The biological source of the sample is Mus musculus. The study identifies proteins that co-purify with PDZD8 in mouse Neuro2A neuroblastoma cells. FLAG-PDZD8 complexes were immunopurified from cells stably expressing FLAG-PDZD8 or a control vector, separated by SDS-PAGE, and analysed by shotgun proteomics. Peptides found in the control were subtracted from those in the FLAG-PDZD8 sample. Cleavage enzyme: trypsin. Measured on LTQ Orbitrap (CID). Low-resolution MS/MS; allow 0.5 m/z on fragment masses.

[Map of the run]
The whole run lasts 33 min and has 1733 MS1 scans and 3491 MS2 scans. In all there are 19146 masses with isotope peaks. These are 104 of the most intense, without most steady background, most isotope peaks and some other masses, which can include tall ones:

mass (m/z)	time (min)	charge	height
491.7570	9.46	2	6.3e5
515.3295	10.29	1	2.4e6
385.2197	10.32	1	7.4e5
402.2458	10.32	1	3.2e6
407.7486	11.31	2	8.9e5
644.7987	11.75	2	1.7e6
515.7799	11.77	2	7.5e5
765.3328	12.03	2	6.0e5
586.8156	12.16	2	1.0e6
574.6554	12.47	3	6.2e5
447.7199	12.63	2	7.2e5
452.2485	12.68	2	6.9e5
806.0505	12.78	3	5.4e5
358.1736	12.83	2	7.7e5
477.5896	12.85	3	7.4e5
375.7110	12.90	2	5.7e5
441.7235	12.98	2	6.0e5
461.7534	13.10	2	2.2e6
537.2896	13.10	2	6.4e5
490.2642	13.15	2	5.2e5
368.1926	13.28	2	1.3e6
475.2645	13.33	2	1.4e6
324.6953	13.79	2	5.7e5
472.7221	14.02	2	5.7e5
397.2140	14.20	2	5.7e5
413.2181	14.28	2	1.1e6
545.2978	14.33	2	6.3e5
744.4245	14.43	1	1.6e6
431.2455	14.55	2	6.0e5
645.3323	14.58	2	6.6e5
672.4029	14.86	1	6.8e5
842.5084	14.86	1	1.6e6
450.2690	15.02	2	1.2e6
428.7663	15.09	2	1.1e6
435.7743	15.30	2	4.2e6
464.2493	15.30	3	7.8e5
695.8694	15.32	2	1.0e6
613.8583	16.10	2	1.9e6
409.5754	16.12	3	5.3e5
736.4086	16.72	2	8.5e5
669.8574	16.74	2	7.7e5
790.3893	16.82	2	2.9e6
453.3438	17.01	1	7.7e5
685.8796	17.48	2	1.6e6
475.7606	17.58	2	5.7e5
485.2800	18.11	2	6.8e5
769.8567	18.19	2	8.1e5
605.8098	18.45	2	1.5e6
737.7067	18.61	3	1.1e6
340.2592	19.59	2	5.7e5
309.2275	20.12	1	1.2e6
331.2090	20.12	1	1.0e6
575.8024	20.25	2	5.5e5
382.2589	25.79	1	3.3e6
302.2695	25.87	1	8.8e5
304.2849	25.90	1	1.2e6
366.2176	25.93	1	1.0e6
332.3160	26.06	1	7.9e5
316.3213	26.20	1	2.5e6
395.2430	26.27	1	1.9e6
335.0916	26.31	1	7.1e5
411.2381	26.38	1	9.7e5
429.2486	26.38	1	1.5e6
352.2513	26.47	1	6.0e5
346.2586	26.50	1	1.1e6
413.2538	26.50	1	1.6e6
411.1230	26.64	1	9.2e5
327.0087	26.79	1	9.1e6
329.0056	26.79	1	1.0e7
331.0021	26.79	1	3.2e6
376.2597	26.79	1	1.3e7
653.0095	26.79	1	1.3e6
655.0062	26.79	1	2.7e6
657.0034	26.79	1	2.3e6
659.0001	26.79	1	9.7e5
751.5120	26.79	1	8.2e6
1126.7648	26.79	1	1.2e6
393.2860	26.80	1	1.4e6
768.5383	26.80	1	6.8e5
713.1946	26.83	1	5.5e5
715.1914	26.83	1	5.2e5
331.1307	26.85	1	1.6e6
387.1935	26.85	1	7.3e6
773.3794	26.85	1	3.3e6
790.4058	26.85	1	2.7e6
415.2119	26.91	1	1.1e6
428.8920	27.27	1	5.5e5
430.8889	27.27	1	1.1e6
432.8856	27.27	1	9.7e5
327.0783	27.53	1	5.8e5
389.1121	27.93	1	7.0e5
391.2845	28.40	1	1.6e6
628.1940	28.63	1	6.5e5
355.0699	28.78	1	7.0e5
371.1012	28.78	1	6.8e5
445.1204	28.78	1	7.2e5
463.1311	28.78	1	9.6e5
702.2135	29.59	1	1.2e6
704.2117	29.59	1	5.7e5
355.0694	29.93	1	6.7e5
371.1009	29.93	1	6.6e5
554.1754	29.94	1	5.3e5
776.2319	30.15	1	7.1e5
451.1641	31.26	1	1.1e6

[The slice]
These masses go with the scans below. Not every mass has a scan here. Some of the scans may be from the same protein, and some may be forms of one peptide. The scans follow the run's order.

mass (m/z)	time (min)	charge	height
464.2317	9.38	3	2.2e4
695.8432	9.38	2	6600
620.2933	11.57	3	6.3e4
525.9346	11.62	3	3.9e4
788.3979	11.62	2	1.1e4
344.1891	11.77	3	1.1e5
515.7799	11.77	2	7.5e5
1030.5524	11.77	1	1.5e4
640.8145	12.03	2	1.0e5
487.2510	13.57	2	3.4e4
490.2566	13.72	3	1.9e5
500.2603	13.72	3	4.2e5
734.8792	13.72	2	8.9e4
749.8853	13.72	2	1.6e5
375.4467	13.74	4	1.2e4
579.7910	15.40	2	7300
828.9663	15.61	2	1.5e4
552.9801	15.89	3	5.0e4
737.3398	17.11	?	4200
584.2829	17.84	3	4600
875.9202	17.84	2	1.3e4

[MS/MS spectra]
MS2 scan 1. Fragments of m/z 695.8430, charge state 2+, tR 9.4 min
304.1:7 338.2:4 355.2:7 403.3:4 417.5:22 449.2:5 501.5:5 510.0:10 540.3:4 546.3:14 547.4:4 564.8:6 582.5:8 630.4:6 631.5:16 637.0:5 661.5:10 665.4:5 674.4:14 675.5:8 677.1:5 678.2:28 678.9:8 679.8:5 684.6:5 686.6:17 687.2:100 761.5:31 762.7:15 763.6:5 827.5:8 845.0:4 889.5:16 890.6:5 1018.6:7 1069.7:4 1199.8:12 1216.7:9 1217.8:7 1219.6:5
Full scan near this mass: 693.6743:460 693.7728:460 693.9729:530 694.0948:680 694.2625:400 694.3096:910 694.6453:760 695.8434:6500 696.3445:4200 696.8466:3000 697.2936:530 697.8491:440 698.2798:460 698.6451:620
Peaks accounted for: 304.1: y2 | 417.5: y3 | 546.3: y4 | 674.4: y5 | 761.5: y6 | 889.5: y7 | 1018.6: y8 | 510.0: y8(2+) | 631.5: y10(2+) | 630.4: b5 | 1216.7: b10 | 355.2: b3-18 | 827.5: b7-18 | 1069.7: b9-18 | 1199.8: b10-17 | 687.2: p-18(2+) | 547.4: y4+i | 675.5: y5+i | 762.7: y6+i | 890.6: y7+i | 1217.8: b10+i
Shortlist:
1. ENEEKSKELER [firm]
From: Leucine-rich repeat flightless-interacting protein 2 (Lrrfip2, Q91WK0)

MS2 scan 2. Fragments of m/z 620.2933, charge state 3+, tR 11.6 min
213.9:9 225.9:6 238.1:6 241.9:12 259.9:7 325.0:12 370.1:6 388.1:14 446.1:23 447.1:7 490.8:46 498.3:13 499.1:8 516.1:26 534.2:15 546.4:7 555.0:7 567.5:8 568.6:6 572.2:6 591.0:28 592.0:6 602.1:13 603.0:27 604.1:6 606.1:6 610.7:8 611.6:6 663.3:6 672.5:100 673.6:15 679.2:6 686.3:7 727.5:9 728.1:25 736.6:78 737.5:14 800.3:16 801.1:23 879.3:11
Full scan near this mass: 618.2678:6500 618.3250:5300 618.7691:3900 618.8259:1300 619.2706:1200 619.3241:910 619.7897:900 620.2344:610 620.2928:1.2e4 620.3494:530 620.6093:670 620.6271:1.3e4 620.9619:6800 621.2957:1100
Peaks accounted for: 446.1: y4 | 602.1: y5 | 490.8: y8(2+) | 555.0: y9(2+) | 591.0: y10(2+) | 672.5: y11(2+) | 736.6: y12(2+) | 800.3: y13(2+) | 534.2: y13(3+) | 259.9: b2 | 388.1: b3 | 516.1: b4 | 679.2: b5 | 879.3: b7 | 686.3: y6-17 | 663.3: y11-18(2+) | 727.5: y12-18(2+) | 241.9: b2-18 | 370.1: b3-18 | 447.1: y4+i
Shortlist:
1. (+57.02)-SDKQYAENYTRPSSR [fair]
From: Leucine-rich repeat flightless-interacting protein 2 (Lrrfip2, Q91WK0), if the peptide is right

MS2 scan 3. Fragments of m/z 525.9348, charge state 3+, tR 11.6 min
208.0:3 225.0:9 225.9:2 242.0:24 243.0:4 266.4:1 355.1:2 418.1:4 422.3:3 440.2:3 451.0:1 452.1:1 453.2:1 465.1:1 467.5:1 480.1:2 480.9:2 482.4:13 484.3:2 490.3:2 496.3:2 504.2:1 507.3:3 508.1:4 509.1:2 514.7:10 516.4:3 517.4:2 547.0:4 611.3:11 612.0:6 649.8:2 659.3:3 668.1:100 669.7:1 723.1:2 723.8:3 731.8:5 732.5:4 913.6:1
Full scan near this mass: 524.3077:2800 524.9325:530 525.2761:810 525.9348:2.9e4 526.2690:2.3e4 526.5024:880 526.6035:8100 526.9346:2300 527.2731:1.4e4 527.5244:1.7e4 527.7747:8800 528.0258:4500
Peaks accounted for: 422.3: y3 | 418.1: y6(2+) | 482.4: y7(2+) | 547.0: y8(2+) | 611.3: y9(2+) | 668.1: y10(2+) | 731.8: y11(2+) | 242.0: b2 | 225.0: b2-17
Shortlist:
1. LQLEEERQKC(+57.02)SR [firm]
From: Leucine-rich repeat flightless-interacting protein 2 (Lrrfip2, Q91WK0)

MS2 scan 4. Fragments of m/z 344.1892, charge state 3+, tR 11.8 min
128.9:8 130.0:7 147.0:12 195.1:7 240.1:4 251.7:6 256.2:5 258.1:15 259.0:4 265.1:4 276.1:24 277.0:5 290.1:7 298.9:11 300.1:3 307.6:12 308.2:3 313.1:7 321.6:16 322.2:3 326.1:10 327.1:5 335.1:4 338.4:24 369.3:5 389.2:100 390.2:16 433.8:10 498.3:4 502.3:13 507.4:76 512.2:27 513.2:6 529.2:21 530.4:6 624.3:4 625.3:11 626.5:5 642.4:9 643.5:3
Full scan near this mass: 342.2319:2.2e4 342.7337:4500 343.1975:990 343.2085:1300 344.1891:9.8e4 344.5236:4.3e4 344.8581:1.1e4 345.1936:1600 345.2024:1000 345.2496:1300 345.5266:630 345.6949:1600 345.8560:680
Peaks accounted for: 276.1: y2 | 389.2: y3 | 195.1: y3(2+) | 502.3: y4 | 251.7: y4(2+) | 529.2: b4 | 265.1: b4(2+) | 642.4: b5 | 321.6: b5(2+) | 258.1: y2-18 | 512.2: b4-17 | 624.3: b5-18 | 625.3: b5-17 | 433.8: b7-18(2+) | 338.4: p-18(3+) | 390.2: y3+i | 513.2: b4-17+i | 530.4: b4+i | 626.5: b5-17+i | 643.5: b5+i
Shortlist:
1. QRDELIEK [firm]
From: Leucine-rich repeat flightless-interacting protein 2 (Lrrfip2, Q91WK0)

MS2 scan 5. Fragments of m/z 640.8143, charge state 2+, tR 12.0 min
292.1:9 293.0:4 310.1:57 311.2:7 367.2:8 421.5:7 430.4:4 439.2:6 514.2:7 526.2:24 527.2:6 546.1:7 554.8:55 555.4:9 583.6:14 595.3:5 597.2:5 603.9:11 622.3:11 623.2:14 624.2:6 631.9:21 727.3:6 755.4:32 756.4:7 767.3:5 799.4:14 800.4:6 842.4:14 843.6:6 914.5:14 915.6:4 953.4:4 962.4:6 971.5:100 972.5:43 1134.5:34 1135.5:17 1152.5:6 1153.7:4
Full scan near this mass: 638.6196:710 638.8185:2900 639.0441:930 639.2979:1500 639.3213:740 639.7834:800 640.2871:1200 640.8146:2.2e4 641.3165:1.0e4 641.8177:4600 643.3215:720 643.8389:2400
Peaks accounted for: 310.1: y2 | 439.2: y3 | 526.2: y4 | 767.3: y6 | 554.8: y9(2+) | 514.2: b4 | 755.4: b6 | 842.4: b7 | 971.5: b8 | 1134.5: b9 | 292.1: y2-18 | 622.3: y5-17 | 953.4: b8-18 | 727.3: a6 | 631.9: p-18(2+) | 527.2: y4+i | 756.4: b6+i | 972.5: b8+i | 1135.5: b9+i
Shortlist:
1. (+57.02)-DANRQISEYK [fair]
From: Leucine-rich repeat flightless-interacting protein 2 (Lrrfip2, Q91WK0), if the peptide is right

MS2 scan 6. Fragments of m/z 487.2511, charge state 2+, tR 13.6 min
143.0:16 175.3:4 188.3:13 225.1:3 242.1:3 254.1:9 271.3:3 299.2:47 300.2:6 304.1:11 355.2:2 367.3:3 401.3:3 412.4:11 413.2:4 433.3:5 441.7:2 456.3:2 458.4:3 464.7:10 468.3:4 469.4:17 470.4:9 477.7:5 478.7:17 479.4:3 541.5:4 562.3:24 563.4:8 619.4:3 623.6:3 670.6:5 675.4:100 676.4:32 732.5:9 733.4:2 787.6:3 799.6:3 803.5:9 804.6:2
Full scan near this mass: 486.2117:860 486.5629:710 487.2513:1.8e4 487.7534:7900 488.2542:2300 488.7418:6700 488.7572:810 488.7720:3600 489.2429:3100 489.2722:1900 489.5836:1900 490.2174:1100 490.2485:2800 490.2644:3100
Peaks accounted for: 175.3: y1 | 304.1: y2 | 433.3: y3 | 562.3: y4 | 675.4: y5 | 803.5: y6 | 299.2: b2 | 412.4: b3 | 541.5: b4 | 670.6: b5 | 799.6: b6 | 143.0: a1 | 271.3: a2 | 413.2: b3+i | 563.4: y4+i | 676.4: y5+i | 804.6: y6+i
Shortlist:
1. (+57.02)-LQLEEER [good]
From: Leucine-rich repeat flightless-interacting protein 2 (Lrrfip2, Q91WK0) (or a close relative)

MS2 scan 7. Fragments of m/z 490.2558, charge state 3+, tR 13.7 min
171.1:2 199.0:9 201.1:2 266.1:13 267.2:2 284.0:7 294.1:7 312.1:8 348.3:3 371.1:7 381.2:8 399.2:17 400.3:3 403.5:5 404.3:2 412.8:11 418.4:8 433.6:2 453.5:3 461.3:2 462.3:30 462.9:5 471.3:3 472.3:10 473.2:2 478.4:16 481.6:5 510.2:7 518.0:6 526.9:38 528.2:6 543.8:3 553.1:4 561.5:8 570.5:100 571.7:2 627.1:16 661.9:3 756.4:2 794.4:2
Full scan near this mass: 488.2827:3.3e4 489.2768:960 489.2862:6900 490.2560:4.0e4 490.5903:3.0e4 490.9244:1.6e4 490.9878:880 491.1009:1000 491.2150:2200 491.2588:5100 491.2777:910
Peaks accounted for: 348.3: y5(2+) | 412.8: y6(2+) | 462.3: y7(2+) | 526.9: y8(2+) | 570.5: y9(2+) | 627.1: y10(2+) | 418.4: y10(3+) | 199.0: b2-18 | 312.1: b3-18 | 399.2: b4-18 | 528.2: b5-18 | 756.4: b7-18 | 400.3: b4-18+i
Shortlist:
1. ESLSEVEEKYKK [firm]
From: Leucine-rich repeat flightless-interacting protein 2 (Lrrfip2, Q91WK0)

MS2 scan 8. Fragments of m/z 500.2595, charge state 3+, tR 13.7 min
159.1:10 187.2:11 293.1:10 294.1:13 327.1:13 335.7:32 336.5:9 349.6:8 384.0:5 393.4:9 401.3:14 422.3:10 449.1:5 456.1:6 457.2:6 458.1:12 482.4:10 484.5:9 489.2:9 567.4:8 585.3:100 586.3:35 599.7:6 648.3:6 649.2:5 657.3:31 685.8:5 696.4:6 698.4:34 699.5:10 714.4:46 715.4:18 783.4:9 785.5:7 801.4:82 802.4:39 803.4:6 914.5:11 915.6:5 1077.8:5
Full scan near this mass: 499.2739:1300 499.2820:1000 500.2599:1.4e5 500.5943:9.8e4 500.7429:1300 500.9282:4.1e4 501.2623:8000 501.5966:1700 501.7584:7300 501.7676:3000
Peaks accounted for: 294.1: y2 | 422.3: y3 | 714.4: y5 | 801.4: y6 | 401.3: y6(2+) | 657.3: y10(2+) | 187.2: b2 | 698.4: b6 | 349.6: b6(2+) | 785.5: b7 | 393.4: b7(2+) | 696.4: y5-18 | 159.1: a2 | 293.1: b5(2+) or y4(2+) | 458.1: y7(2+) or b8(2+) | 585.3: b5 or y4 | 914.5: y7 or b8 | 699.5: b6+i | 715.4: y5+i | 802.4: y6+i
Shortlist:
1. DANRQISEYKFK [firm]
From: Leucine-rich repeat flightless-interacting protein 2 (Lrrfip2, Q91WK0)

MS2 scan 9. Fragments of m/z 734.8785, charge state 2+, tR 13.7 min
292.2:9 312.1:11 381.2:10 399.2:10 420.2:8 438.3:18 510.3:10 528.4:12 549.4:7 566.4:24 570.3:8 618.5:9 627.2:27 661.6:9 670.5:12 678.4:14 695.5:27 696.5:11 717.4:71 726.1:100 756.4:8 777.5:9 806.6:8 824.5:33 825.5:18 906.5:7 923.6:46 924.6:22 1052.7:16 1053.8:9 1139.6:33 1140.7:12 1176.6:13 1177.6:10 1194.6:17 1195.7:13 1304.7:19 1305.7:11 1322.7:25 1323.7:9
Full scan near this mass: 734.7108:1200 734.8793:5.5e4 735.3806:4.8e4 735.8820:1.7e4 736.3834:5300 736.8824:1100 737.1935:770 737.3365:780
Peaks accounted for: 438.3: y3 | 566.4: y4 | 695.5: y5 | 824.5: y6 | 923.6: y7 | 1052.7: y8 | 1139.6: y9 | 570.3: y9(2+) | 627.2: y10(2+) | 670.5: y11(2+) | 1194.6: b10 | 1322.7: b11 | 420.2: y3-18 | 549.4: y4-17 | 678.4: y5-17 | 806.6: y6-18 | 906.5: y7-17 | 399.2: b4-18 | 528.4: b5-18 | 756.4: b7-18 | 1176.6: b10-18 | 1304.7: b11-18 | 726.1: p-18(2+) | 696.5: y5+i | 825.5: y6+i | 924.6: y7+i | 1053.8: y8+i | 1140.7: y9+i | 1195.7: b10+i | 1323.7: b11+i
Shortlist:
1. ESLSEVEEKYKK [firm]
From: Leucine-rich repeat flightless-interacting protein 2 (Lrrfip2, Q91WK0)

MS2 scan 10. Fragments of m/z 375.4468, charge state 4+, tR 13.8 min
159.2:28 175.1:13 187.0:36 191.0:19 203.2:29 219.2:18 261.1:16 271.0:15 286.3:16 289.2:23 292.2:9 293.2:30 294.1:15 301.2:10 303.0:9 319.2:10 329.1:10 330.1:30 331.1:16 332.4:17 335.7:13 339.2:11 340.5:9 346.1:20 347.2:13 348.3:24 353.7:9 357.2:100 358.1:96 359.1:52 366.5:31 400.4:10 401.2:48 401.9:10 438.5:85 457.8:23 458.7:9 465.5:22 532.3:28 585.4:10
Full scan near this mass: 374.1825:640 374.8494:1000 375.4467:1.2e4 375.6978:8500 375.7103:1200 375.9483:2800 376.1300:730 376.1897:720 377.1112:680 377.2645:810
Peaks accounted for: 401.2: y6(2+) | 438.5: y10(3+) | 187.0: b2 | 301.2: b3 | 159.2: a2 | 293.2: b5(2+) or y4(2+) | 457.8: y7(2+) or b8(2+) | 585.4: y4 or b5
Shortlist:
1. DANRQISEYKFK [firm]
From: Leucine-rich repeat flightless-interacting protein 2 (Lrrfip2, Q91WK0)

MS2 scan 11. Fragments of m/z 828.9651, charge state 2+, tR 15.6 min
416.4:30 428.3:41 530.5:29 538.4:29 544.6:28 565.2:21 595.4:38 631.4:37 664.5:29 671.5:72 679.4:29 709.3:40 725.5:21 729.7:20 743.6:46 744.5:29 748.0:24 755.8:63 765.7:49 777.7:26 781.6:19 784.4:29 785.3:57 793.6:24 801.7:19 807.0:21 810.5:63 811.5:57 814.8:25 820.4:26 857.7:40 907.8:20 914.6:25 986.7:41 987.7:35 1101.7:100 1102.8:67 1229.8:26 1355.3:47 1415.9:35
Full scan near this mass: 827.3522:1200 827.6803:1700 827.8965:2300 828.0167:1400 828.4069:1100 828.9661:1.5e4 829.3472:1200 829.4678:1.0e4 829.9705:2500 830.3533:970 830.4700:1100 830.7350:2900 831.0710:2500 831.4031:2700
Peaks accounted for: 416.4: y3 | 544.6: y4 | 631.4: y5 | 744.5: y6 | 857.7: y7 | 986.7: y8 | 1101.7: y9 | 1229.8: y10 | 1415.9: y12 | 428.3: b4 | 671.5: b6 | 538.4: b5-18 | 820.4: p-18(2+) | 1102.8: y9+i
Shortlist:
1. (+57.02)-LAGEKDELLSQIRK [good]
From: Leucine-rich repeat flightless-interacting protein 2 (Lrrfip2, Q91WK0)

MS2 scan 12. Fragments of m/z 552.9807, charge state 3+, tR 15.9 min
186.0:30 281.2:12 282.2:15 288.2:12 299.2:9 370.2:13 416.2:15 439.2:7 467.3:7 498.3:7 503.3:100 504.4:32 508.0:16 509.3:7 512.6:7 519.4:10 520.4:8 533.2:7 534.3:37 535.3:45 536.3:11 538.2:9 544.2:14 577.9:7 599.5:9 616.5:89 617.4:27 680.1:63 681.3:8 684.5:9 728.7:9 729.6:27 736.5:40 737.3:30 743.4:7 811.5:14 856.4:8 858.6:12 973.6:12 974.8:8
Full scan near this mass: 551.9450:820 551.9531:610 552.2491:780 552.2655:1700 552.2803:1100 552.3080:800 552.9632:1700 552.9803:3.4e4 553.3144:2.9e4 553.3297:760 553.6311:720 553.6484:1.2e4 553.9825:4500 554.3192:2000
Peaks accounted for: 288.2: y2 | 416.2: y3 | 503.3: y4 | 616.5: y5 | 729.6: y6 | 858.6: y7 | 973.6: y8 | 680.1: y12(2+) | 736.5: y13(2+) | 299.2: b2 | 370.2: b3 | 684.5: b6 | 577.9: b10(2+) | 599.5: y5-17 | 281.2: b2-18 | 282.2: b2-17 | 186.0: b1 or b3(2+) | 504.4: y4+i | 617.4: y5+i
Shortlist:
1. (+57.02)-KLAGEKDELLSQIR [good]
From: Leucine-rich repeat flightless-interacting protein 2 (Lrrfip2, Q91WK0)

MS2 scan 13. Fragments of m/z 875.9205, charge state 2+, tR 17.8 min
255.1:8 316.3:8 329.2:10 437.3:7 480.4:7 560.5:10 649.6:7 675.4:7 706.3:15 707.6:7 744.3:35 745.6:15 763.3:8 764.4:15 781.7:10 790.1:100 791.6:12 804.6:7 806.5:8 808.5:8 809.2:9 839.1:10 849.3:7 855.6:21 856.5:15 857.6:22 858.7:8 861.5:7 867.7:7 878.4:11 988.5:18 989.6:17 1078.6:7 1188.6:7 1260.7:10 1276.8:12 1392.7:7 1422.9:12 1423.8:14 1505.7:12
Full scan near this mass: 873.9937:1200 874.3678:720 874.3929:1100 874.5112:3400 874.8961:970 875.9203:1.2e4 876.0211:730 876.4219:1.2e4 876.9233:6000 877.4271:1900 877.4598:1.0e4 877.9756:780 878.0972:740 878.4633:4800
Peaks accounted for: 560.5: y5 | 744.3: y7 | 437.3: y8(2+) | 988.5: y9 | 1188.6: y11 | 1422.9: y13 | 790.1: y14(2+) | 329.2: b2 | 763.3: b6 | 878.4: b7 | 1078.6: b9 | 1392.7: b12 | 1505.7: b13 | 855.6: y8-18 | 861.5: b7-17 | 1260.7: b11-18 | 856.5: y8-18+i
Shortlist:
1. (+57.02)-DRFSAEDEALSNIAR [good]
From: Leucine-rich repeat flightless-interacting protein 2 (Lrrfip2, Q91WK0)

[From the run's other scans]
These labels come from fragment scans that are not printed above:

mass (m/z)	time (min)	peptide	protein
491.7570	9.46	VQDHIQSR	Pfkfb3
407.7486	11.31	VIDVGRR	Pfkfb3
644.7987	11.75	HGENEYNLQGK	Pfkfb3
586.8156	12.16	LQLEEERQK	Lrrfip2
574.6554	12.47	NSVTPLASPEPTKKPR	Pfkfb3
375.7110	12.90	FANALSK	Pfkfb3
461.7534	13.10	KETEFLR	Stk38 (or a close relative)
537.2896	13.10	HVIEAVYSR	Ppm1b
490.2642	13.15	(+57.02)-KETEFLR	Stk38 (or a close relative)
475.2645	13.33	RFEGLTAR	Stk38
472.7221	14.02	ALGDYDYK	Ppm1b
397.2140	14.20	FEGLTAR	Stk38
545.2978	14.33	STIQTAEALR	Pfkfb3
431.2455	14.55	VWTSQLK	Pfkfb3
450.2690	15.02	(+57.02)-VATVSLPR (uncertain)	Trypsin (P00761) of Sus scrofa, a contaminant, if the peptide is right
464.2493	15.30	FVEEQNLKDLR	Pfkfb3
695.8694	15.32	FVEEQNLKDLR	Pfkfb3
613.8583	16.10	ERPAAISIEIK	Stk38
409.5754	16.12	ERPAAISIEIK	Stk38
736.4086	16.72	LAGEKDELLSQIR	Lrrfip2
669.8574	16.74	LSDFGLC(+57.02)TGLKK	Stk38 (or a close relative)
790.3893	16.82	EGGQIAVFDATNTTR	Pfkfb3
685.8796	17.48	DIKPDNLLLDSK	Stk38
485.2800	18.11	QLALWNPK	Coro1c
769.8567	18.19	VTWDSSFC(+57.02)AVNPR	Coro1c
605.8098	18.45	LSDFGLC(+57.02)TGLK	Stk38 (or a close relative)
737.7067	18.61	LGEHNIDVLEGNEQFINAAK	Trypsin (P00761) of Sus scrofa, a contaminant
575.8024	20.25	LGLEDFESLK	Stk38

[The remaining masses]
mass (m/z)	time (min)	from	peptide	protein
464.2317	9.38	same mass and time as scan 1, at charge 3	ENEEKSKELER	Lrrfip2
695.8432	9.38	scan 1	ENEEKSKELER	Lrrfip2
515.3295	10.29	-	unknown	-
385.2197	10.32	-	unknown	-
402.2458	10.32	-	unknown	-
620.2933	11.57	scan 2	(+57.02)-SDKQYAENYTRPSSR (uncertain)	Lrrfip2, if the peptide is right
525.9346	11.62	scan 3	LQLEEERQKC(+57.02)SR	Lrrfip2
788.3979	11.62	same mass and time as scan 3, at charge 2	LQLEEERQKC(+57.02)SR	Lrrfip2
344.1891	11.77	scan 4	QRDELIEK	Lrrfip2
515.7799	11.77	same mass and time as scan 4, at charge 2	QRDELIEK	Lrrfip2
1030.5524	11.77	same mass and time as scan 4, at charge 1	QRDELIEK	Lrrfip2
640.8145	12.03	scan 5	(+57.02)-DANRQISEYK (uncertain)	Lrrfip2, if the peptide is right
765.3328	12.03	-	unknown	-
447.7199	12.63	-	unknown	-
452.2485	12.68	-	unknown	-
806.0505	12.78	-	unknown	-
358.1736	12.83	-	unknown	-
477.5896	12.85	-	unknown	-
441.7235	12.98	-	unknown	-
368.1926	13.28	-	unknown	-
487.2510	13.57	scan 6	(+57.02)-LQLEEER	Lrrfip2 (or a close relative)
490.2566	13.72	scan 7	ESLSEVEEKYKK	Lrrfip2
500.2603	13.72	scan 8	DANRQISEYKFK	Lrrfip2
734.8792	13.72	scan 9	ESLSEVEEKYKK	Lrrfip2
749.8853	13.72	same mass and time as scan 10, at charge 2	DANRQISEYKFK	Lrrfip2
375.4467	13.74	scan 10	DANRQISEYKFK	Lrrfip2
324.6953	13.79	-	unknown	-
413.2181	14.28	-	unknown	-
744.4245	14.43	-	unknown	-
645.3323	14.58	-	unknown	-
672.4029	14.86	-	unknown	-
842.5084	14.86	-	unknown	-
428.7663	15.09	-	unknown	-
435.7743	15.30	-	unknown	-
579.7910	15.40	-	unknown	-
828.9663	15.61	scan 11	(+57.02)-LAGEKDELLSQIRK	Lrrfip2
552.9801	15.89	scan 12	(+57.02)-KLAGEKDELLSQIR	Lrrfip2
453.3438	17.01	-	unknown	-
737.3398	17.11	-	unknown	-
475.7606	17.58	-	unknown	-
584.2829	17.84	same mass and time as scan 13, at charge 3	(+57.02)-DRFSAEDEALSNIAR	Lrrfip2
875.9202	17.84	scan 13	(+57.02)-DRFSAEDEALSNIAR	Lrrfip2
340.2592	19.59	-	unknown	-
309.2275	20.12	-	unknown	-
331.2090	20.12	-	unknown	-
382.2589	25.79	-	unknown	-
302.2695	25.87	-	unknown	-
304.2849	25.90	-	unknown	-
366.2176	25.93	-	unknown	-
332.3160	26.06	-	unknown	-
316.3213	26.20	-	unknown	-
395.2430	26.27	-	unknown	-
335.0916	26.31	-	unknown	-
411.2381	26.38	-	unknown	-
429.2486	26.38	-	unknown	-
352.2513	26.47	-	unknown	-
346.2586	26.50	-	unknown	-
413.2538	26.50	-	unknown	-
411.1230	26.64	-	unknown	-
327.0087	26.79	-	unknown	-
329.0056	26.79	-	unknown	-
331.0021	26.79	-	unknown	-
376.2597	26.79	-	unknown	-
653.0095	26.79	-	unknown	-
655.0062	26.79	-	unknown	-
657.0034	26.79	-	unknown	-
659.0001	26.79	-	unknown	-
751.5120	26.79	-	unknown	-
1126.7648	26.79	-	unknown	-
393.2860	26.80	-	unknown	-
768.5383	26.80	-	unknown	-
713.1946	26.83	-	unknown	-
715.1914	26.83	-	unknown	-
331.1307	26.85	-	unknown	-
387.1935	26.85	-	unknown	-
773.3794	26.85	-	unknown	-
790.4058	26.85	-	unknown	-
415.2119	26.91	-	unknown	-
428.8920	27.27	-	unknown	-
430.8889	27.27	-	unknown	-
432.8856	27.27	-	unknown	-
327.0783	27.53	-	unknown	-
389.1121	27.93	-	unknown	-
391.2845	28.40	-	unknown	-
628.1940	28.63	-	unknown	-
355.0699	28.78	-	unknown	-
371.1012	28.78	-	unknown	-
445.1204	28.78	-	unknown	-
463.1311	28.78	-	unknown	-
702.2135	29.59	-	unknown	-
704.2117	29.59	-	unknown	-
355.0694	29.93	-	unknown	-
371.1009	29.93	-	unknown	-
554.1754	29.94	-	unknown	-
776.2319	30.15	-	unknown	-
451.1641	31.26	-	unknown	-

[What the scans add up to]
- Scans 1, 3, 4, 6, 7, 8, 9, 10, 11, 12 and 13: 9 peptides of Leucine-rich repeat flightless-interacting protein 2 (Lrrfip2, Q91WK0). These scans cover residues 15-29, 129-140, 179-189, 210-217, 266-280, 283-294 and 319-330 of its 415 residues. 1 of the peptides could also come from a close relative. Scans 2 and 5 may belong here too.